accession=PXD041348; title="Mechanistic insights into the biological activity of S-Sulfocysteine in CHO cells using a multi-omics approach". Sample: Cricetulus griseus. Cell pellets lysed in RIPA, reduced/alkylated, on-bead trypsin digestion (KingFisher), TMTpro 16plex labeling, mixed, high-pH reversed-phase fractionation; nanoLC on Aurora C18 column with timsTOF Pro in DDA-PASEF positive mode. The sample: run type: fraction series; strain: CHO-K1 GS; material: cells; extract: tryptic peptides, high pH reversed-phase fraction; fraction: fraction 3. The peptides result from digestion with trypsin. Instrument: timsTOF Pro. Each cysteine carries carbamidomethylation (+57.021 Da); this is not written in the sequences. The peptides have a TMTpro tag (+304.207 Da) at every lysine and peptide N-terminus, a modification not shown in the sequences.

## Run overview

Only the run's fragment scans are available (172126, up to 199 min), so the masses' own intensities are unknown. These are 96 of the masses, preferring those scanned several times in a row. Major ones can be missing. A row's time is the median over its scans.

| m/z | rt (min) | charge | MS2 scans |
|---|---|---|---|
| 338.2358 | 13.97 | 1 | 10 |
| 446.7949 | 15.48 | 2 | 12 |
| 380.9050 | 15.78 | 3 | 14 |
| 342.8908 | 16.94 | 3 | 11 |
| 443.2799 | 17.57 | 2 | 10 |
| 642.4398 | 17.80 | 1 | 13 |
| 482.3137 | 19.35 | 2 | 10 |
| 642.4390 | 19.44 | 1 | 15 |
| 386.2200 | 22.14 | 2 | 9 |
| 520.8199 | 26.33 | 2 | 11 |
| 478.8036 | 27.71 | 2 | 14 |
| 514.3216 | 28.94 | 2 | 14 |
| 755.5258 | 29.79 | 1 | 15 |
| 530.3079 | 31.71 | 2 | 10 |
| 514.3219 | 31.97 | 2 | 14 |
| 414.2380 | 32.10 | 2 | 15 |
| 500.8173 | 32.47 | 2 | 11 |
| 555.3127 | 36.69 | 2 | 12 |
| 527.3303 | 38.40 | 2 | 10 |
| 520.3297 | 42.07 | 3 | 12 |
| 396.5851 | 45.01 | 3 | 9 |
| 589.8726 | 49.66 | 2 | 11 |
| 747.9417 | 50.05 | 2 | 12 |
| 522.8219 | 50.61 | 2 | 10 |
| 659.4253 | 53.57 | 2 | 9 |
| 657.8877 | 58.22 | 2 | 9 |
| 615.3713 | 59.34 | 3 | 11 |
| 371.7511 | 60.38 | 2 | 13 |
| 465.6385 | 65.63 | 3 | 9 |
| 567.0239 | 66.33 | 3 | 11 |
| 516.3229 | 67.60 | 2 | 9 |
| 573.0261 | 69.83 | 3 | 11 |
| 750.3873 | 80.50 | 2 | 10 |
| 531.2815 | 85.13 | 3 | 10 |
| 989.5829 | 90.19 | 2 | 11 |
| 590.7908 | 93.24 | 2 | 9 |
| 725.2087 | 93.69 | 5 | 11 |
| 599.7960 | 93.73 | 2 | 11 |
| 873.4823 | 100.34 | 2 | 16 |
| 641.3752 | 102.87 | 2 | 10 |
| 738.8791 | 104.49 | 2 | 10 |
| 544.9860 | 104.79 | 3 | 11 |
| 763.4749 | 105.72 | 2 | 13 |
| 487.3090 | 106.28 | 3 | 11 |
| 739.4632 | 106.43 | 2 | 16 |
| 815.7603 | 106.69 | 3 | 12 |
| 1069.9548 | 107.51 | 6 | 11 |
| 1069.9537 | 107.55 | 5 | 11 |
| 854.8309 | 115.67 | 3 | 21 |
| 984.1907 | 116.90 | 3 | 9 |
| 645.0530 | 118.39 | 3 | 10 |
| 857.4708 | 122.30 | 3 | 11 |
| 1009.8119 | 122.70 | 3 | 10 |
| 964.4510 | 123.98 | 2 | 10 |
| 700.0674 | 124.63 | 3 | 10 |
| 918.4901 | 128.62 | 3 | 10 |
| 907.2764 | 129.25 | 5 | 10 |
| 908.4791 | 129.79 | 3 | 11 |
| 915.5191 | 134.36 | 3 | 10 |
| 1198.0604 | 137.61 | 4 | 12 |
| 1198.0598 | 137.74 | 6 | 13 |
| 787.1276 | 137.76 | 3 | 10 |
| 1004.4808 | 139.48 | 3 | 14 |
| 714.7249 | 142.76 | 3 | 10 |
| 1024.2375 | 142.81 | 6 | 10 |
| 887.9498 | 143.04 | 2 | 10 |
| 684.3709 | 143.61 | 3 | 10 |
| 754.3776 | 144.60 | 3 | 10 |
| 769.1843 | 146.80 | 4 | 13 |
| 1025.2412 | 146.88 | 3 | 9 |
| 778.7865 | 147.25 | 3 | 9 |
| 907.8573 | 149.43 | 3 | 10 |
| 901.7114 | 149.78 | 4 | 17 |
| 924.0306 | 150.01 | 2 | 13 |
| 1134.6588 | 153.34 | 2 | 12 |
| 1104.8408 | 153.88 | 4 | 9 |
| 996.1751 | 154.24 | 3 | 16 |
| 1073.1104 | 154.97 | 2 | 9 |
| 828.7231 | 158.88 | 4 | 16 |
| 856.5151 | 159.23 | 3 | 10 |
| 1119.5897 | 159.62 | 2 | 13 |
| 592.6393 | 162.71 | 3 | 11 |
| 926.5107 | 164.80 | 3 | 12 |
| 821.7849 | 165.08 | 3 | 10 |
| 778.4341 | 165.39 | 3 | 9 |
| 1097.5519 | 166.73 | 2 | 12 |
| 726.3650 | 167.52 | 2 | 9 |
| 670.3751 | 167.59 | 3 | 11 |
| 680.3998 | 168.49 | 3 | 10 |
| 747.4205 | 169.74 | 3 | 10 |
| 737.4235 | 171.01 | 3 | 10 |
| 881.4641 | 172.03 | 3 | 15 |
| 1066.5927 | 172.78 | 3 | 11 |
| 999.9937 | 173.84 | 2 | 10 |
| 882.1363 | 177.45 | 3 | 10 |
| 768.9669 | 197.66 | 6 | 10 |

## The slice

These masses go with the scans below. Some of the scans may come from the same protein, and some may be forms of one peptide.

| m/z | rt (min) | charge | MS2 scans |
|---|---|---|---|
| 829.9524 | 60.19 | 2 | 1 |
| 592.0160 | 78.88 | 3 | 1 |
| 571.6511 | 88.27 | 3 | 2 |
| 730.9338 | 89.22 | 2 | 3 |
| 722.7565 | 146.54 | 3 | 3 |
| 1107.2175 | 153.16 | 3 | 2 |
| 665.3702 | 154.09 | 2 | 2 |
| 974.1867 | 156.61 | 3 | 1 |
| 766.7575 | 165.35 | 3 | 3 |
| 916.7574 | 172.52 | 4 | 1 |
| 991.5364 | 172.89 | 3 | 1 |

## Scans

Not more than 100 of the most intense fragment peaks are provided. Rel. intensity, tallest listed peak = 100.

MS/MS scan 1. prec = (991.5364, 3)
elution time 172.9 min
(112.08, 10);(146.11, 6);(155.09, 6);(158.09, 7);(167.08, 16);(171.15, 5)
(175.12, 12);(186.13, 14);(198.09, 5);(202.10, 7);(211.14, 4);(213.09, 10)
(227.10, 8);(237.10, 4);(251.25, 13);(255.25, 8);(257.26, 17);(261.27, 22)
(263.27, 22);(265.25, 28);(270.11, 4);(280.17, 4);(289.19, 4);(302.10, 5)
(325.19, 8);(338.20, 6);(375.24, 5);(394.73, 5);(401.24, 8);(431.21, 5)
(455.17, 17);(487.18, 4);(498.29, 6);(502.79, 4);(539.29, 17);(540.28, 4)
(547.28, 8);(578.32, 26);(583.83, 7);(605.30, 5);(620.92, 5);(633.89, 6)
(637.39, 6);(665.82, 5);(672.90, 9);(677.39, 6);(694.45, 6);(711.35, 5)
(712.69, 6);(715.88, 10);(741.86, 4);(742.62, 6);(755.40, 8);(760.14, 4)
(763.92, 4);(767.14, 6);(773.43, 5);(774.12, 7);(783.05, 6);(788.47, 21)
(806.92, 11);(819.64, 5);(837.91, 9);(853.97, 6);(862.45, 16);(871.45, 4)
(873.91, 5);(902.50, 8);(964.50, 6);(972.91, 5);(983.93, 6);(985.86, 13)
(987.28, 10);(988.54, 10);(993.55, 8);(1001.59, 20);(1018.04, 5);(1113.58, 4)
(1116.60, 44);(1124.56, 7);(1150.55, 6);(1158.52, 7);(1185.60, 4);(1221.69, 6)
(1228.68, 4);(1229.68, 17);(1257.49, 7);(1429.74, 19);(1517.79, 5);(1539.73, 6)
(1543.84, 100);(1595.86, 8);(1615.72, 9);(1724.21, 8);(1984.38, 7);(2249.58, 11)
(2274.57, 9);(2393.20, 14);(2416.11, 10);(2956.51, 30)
Best candidate: CLPLNVDLLNSPDLLETTIGDVTR
Conf.: good
Next best: none close
Peak labels: y1-NH3 (158.09), y1 (175.12), y3 (375.24), y5 (547.28), b2 (578.32), b4 (788.47), y15-H2O(2+) (806.92), y8 (862.45), b5 (902.50), p-NH3(3+) (985.86), b6 (1001.59), b7 (1116.60), b8 (1229.68), y13 (1429.74), b11 (1543.84)

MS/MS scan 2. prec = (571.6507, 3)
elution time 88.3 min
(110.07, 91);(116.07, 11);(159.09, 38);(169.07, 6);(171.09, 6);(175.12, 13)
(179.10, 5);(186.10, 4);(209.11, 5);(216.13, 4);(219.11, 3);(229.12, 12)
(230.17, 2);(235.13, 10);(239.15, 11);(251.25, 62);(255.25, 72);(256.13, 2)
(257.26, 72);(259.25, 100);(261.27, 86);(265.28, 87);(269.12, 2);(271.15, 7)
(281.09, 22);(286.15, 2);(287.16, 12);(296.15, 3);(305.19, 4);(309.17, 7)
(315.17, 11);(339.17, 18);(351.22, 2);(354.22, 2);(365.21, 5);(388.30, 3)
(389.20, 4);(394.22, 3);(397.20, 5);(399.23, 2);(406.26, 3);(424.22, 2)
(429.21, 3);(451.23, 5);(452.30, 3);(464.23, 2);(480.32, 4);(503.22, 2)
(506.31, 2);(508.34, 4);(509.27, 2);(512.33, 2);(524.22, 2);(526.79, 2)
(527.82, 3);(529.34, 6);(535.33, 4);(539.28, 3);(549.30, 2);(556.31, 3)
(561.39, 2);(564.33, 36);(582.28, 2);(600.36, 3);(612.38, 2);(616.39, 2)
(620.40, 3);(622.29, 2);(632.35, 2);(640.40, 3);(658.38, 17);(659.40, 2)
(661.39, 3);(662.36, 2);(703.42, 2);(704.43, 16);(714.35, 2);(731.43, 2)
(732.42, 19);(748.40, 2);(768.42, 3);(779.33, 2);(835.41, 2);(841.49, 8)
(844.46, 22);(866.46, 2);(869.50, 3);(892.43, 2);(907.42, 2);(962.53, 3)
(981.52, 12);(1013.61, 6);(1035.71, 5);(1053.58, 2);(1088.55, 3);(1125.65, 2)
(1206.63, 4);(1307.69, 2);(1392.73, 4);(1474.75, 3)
Best candidate: TTGPAHWELLQR
Conf.: firm
Next best: none close
Peak labels: immonium H (110.07), immonium W (159.09), y1 (175.12), y2-NH3 (286.15), b1 (406.26), internal-AHWE (524.22), y4 (529.34), b3 (564.33), y5 (658.38), a5 (704.43), b5 (732.42), y6 (844.46), y7 (981.52), y10 (1206.63), y11 (1307.69)

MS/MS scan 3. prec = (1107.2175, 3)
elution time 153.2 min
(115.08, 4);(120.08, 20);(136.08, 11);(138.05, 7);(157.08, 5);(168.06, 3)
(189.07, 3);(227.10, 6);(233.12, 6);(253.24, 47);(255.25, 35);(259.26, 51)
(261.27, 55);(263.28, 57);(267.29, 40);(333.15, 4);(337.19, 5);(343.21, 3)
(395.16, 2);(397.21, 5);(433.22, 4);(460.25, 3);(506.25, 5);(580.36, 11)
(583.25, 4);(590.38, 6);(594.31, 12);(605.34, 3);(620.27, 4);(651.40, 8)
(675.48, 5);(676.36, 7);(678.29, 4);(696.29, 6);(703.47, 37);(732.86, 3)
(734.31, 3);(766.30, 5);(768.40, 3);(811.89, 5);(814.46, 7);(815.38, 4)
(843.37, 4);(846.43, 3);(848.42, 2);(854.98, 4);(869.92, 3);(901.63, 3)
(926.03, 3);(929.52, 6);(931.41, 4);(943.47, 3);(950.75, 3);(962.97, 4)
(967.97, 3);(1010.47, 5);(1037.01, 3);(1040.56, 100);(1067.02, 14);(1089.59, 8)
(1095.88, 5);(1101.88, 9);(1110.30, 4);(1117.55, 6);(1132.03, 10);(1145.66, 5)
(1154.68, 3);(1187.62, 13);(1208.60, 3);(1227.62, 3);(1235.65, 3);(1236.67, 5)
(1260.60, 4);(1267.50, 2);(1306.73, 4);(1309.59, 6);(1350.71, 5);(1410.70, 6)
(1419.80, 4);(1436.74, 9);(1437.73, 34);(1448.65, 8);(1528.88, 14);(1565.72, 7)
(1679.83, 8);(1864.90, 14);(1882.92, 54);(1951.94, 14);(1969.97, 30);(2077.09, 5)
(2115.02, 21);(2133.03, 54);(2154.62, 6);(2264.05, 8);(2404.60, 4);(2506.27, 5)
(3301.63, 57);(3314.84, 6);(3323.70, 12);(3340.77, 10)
Best candidate: VVSLPECFNSPYGTNYFPEYAEK
Conf.: firm
Next best: none close
Peak labels: immonium F (120.08), immonium Y (136.08), y2 (580.36), b3 (590.38), y7(2+) (594.31), y3 (651.40), b4 (703.47), y9(2+) (732.86), y11(2+) (811.89), y4 (814.46), y6 (1040.56), b7 (1089.59), y7 (1187.62), b8 (1236.67), b9 (1350.71), b10 (1437.73), b12-H2O (1679.83), y13-H2O (1864.90), y13 (1882.92), b15-H2O (1951.94), b15 (1969.97), b16-H2O (2115.02), b16 (2133.03)

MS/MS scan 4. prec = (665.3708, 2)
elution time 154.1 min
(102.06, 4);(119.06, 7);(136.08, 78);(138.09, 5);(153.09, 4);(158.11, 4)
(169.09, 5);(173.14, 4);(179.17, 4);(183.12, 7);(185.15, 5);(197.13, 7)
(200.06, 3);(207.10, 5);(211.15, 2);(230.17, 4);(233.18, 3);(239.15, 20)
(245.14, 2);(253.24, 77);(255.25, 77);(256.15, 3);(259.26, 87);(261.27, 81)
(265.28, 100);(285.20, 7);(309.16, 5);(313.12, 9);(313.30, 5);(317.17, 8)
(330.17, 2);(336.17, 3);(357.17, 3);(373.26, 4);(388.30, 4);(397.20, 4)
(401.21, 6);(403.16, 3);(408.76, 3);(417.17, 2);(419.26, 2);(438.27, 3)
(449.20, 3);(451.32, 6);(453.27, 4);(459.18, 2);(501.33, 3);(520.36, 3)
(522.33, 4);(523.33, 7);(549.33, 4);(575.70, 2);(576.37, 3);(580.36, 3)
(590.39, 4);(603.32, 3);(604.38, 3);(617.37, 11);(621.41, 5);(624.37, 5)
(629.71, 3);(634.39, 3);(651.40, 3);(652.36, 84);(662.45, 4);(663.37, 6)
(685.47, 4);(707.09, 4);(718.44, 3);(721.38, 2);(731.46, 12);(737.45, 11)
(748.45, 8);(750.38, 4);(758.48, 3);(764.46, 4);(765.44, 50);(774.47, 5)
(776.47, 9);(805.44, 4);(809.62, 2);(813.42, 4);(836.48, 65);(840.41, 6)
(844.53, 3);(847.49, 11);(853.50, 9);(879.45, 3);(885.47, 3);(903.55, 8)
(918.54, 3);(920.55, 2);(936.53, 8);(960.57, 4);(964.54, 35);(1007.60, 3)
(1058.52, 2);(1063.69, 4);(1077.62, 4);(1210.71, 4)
Best candidate: FAELAQIYA
Conf.: good
Next best: none close
Peak labels: immonium E (102.06), immonium Y (136.08), a3 (624.37), b3 (652.36), a4 (737.45), b4 (765.44), b5 (836.48), b6 (964.54), b7 (1077.62)

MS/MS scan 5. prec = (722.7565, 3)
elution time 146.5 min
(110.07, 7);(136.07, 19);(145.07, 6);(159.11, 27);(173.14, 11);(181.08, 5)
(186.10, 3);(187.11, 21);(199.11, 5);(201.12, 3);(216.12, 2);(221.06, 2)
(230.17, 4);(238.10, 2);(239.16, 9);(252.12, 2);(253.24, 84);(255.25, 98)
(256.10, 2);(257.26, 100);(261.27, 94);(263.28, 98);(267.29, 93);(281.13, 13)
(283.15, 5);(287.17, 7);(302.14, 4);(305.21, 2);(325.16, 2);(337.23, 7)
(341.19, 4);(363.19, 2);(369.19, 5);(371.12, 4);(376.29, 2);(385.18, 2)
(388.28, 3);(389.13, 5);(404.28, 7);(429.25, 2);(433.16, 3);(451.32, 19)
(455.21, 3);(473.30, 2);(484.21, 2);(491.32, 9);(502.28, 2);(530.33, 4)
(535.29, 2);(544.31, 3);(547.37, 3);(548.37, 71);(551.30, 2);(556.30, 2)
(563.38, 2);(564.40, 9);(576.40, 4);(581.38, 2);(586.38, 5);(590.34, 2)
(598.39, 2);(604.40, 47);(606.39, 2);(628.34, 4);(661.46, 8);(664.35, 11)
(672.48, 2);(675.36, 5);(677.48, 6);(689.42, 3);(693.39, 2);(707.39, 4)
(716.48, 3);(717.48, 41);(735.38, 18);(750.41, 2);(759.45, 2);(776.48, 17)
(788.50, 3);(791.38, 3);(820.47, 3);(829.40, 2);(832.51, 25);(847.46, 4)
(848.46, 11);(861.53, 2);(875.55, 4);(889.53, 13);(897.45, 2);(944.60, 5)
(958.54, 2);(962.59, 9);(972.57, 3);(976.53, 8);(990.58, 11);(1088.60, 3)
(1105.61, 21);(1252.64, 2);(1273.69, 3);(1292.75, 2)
Best candidate: VSLLDGTDVSVDLPK
Conf.: firm
Next best: none close
Peak labels: internal-DVS (302.14), tag ion (305.21), a1 (376.29), internal-DGTD (389.13), b1 (404.28), y1 (451.32), b2-H2O (473.30), b2 (491.32), y2 (548.37), a3 (576.40), b3-H2O (586.38), b3 (604.40), y3 (661.46), b4 (717.48), y4-NH3 (759.45), y4 (776.48), b5 (832.51), y5 (875.55), b6 (889.53), y6 (962.59), b7-H2O (972.57), b7 (990.58), b8 (1105.61), b10-H2O (1273.69)

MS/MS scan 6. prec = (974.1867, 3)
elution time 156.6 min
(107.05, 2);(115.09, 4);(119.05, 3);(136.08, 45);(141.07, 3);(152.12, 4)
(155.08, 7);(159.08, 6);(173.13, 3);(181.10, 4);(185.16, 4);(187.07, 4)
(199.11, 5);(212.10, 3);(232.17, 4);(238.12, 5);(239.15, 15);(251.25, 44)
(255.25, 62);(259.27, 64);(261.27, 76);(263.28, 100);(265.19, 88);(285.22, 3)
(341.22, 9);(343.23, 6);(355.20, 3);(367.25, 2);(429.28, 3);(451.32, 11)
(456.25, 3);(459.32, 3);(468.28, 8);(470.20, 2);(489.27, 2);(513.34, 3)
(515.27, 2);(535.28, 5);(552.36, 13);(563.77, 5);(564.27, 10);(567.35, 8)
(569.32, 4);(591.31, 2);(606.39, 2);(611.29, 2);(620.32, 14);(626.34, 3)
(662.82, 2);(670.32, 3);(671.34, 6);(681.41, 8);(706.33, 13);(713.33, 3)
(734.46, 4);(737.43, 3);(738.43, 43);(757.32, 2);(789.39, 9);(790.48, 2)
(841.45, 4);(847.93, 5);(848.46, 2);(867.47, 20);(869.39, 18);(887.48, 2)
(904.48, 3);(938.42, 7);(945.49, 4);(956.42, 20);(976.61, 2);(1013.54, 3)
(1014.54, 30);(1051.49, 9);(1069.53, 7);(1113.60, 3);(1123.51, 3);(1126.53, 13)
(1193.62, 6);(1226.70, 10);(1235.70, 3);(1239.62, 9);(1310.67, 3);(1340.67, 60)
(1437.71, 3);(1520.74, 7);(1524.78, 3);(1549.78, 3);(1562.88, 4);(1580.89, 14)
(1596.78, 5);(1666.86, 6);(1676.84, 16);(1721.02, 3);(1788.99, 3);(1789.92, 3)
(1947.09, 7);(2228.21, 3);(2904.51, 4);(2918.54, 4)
Best candidate: DGNDYSLGLTPTGVLVFEGETK
Conf.: firm
Next best: none close
Peak labels: immonium Y (136.08), internal-PTGV (355.20), y1 (451.32), internal-PTGVL (468.28), y2 (552.36), internal-PTGVLV (567.35), b3 (591.31), y3 (681.41), b4 (706.33), y4 (738.43), y5 (867.47), b5 (869.39), b6-H2O (938.42), b6 (956.42), y6 (1014.54), b7-H2O (1051.49), y7 (1113.60), b8 (1126.53), y8 (1226.70), b9 (1239.62), b10 (1340.67), b11 (1437.71), b12-H2O (1520.74), y12-H2O (1562.88), y12 (1580.89), b14-H2O (1676.84), b15-H2O (1789.92), y16-H2O (1947.09)

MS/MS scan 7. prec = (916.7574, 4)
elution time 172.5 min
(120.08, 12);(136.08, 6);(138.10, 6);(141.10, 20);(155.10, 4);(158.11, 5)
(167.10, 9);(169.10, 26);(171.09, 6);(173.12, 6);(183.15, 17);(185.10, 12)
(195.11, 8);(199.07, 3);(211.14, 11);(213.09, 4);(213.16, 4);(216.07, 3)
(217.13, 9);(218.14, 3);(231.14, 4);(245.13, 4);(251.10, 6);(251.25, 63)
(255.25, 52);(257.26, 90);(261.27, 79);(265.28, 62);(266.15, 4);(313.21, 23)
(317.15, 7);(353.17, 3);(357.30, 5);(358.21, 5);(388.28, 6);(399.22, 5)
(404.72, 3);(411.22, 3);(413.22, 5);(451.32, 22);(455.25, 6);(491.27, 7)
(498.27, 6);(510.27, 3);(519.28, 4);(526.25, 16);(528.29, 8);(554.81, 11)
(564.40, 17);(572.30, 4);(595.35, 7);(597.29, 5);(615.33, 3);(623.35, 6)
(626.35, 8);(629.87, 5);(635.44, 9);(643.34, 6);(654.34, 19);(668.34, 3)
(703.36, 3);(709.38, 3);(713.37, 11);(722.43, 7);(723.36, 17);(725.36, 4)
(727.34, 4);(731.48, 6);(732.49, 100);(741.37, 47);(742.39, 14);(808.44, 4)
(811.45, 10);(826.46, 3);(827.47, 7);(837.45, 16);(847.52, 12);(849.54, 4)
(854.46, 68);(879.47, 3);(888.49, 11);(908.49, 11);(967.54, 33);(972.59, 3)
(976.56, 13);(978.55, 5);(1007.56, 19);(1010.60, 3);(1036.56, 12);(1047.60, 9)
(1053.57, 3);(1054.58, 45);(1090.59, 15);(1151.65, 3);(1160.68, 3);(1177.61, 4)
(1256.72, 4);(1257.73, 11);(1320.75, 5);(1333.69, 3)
Best candidate: DAYSLISPPAPFLVDAVTSSAPLAEDPALK
Conf.: firm
Next best: none close
Peak labels: immonium F (120.08), immonium Y (136.08), internal-PPA (266.15), internal-LVDA (399.22), internal-PLAE (411.22), internal-PAPF (413.22), y1 (451.32), b2 (491.27), internal-PPAPF (510.27), internal-PLAED (526.25), y2 (564.40), a3 (626.35), y3 (635.44), internal-PFLVDA (643.34), b3 (654.34), a4 (713.37), b4-H2O (723.36), y4 (732.49), b4 (741.37), a5 (826.46), y5 (847.52), b5 (854.46), b6 (967.54), y6 (976.56), b7-H2O (1036.56), y7 (1047.60), b7 (1054.58), y8 (1160.68), y9 (1257.73)

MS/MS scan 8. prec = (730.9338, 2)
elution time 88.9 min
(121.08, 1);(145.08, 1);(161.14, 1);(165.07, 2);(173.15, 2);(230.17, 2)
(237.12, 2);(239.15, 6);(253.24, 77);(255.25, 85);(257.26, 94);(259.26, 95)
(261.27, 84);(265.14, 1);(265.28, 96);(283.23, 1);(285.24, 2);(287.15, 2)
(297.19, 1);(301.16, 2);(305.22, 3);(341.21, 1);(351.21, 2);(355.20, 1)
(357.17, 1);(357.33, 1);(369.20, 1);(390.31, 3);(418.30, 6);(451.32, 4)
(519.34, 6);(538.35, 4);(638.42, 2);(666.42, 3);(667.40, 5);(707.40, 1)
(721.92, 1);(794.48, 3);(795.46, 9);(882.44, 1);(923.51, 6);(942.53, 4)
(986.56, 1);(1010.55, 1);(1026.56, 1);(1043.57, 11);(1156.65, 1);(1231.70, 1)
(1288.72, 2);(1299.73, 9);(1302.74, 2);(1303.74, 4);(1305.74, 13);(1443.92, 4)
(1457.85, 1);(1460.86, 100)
Best candidate: ITFQESK
Conf.: good
Next best: none close
Peak labels: tag ion (305.22), a1 (390.31), b1 (418.30), y1 (451.32), b2 (519.34), y2 (538.35), a3 (638.42), b3 (666.42), y3 (667.40), b4 (794.48), y4 (795.46), b5 (923.51), y5 (942.53), b6 (1010.55), y6 (1043.57), p (1460.86)

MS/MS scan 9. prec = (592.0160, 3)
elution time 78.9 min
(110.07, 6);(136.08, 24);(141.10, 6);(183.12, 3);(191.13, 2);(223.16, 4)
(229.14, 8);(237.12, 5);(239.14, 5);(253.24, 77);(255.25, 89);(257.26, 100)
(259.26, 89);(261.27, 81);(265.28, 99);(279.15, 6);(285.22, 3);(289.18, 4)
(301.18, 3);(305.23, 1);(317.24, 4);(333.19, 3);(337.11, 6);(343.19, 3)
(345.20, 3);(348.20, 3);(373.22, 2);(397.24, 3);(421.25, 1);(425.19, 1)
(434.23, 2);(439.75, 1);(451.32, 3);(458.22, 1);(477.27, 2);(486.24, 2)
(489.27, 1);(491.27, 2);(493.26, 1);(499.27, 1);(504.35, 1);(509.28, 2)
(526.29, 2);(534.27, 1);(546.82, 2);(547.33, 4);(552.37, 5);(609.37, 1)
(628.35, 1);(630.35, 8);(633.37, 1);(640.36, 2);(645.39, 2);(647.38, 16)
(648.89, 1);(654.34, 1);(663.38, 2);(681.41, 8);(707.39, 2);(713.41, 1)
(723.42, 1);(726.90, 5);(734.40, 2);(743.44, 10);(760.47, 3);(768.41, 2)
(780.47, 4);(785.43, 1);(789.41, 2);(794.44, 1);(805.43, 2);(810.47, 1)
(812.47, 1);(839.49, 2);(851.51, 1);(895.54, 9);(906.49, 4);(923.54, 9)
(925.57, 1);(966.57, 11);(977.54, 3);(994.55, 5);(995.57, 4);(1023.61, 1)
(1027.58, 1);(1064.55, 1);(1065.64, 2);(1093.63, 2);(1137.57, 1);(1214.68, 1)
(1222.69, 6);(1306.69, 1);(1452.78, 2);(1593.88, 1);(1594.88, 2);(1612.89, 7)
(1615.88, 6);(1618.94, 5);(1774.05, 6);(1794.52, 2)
Best candidate: RADLYAVETK
Conf.: good
Next best: none close
Peak labels: immonium Y (136.08), y1 (451.32), b6-NH3(2+) (489.27), a2 (504.35), b7(2+) (547.33), y2 (552.37), b3-NH3 (630.35), b3 (647.38), y3 (681.41), b4-NH3 (743.44), b4 (760.47), y4 (780.47), y5 (851.51), b5-NH3 (906.49), b5 (923.54), a6 (966.57), b6-NH3 (977.54), b6 (994.55), a7 (1065.64), b7 (1093.63), b8 (1222.69), b9-NH3 (1306.69)

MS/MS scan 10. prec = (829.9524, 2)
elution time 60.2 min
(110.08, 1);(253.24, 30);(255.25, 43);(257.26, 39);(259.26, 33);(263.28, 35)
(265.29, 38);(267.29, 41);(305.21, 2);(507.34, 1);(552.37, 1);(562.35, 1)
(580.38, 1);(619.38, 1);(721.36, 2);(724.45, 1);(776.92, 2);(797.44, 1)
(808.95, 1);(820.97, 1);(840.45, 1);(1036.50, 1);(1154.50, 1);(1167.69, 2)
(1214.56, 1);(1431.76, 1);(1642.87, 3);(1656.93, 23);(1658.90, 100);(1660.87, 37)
Best candidate: SVAGAEGCATK
Conf.: good
Next best: none close
Peak labels: y2 (552.37), b3 (562.35), b4 (619.38), y5 (840.45), b8 (1036.50), p (1658.90)

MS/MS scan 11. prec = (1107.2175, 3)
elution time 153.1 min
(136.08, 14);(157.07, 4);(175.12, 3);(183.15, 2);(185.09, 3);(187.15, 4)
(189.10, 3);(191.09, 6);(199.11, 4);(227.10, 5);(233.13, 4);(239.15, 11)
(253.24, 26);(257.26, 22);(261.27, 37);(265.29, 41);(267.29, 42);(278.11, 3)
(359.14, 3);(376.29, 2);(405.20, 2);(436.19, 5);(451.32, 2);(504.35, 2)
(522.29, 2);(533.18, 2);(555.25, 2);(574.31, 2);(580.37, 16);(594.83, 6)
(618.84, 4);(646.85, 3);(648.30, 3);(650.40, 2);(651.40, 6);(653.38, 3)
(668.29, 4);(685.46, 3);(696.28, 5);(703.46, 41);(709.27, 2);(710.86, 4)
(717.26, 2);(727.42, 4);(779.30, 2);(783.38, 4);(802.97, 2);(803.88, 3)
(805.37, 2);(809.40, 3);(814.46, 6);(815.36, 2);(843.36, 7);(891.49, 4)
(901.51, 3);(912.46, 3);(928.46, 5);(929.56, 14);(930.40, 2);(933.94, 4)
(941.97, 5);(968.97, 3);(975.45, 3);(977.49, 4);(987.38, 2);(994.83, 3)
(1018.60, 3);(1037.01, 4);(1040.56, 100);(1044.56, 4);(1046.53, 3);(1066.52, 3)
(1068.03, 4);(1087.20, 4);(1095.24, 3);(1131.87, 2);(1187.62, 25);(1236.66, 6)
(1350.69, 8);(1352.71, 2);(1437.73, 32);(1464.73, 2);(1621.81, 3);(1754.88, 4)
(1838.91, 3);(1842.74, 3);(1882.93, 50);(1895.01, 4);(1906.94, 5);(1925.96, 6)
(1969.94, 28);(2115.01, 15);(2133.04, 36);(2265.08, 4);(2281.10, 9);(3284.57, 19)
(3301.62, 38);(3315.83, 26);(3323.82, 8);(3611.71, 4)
The same precursor as scan 3 and at about the same time. The peaks in common include that scan's b15, b16, y2, y3, y4, y6, y7 and y13.
Best candidate: VVSLPECFNSPYGTNYFPEYAEK
Conf.: firm
Next best: none close
Peak labels: immonium Y (136.08), internal-SP (185.09), internal-PE-CO (199.11), internal-PE (227.10), a1 (376.29), y1 (451.32), y2 (580.37), y3 (651.40), b4-H2O (685.46), b4 (703.46), y10(2+) (783.38), y4 (814.46), b6 (929.56), y13(2+) (941.97), y6 (1040.56), y7 (1187.62), b8 (1236.66), b9 (1350.69), b10 (1437.73), y9 (1464.73), b13 (1754.88), b14-NH3 (1838.91), y13 (1882.93), b15 (1969.94), b16-H2O (2115.01), b16 (2133.04)

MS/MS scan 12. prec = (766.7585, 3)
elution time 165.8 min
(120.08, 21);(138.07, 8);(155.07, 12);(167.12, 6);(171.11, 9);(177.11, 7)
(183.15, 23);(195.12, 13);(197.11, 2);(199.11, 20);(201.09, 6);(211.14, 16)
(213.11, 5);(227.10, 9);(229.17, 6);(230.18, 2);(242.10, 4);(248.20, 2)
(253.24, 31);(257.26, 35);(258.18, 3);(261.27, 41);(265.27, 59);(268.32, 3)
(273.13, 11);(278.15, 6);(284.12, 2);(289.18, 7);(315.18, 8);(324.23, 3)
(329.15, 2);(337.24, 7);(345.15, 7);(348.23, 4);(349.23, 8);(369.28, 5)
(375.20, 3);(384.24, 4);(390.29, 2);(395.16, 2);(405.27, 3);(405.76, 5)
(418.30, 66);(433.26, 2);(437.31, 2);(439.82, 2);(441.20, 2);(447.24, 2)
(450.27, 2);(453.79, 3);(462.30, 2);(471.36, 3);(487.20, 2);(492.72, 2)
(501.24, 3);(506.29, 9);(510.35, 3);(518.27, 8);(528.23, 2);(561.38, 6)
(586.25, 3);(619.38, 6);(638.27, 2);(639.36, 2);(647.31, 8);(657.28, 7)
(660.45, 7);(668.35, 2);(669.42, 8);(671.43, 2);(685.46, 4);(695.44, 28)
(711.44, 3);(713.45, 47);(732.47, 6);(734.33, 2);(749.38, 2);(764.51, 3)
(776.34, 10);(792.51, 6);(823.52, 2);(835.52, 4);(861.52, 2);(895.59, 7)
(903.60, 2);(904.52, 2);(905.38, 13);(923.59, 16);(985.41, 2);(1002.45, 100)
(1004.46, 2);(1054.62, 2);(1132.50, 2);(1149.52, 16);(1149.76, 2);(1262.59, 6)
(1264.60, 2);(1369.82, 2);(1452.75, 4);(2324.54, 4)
Best candidate: LPPTPLLLFPEEEATNGR
Conf.: firm
Next best: none close
Peak labels: immonium F (120.08), y3-NH3 (329.15), b1 (418.30), y4 (447.24), y9-H2O(2+) (492.72), y5-NH3 (501.24), internal-PPTPL (506.29), y5 (518.27), internal-PPTPLL (619.38), y6 (647.31), internal-PEEEAT (657.28), a4 (685.46), b4-H2O (695.44), b4 (713.45), y7 (776.34), b5-H2O (792.51), a6 (895.59), y8 (905.38), b6 (923.59), y9-NH3 (985.41), y9 (1002.45), y10-NH3 (1132.50), y10 (1149.52), b8 (1149.76), y11 (1262.59)

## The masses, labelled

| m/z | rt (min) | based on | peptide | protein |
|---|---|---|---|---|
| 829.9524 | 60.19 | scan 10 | SVAGAEGCATK | Epb41l5 |
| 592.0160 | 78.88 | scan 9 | RADLYAVETK | Nit2 |
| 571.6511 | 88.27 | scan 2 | TTGPAHWELLQR | Nit2 |
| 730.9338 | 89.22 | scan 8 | ITFQESK | Nit2 |
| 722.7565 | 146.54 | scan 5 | VSLLDGTDVSVDLPK | Epb41l5 |
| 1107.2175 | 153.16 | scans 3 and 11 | VVSLPECFNSPYGTNYFPEYAEK | Nit2 |
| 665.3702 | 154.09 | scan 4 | FAELAQIYA | Nit2 |
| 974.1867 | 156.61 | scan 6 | DGNDYSLGLTPTGVLVFEGETK | Epb41l5 |
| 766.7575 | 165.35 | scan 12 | LPPTPLLLFPEEEATNGR | Aup1 |
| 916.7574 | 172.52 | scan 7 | DAYSLISPPAPFLVDAVTSSAPLAEDPALK | Epb41l5 |
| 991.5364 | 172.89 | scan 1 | CLPLNVDLLNSPDLLETTIGDVTR | Epb41l5 |

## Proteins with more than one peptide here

- Scans 1, 5, 6, 7 and 10: 5 peptides of Band 4.1-like protein 5 (Epb41l5, A0A9J7G1L8). These scans cover residues 47-61, 241-262, 445-468 and 681-721 of its 730 residues.
- Scans 2, 3, 4, 8, 9 and 11: 5 peptides of Omega-amidase NIT2 (Nit2, A0A9J7GYQ6). These scans cover residues 58-80, 144-150, 178-186, 202-213 and 285-294 of its 296 residues.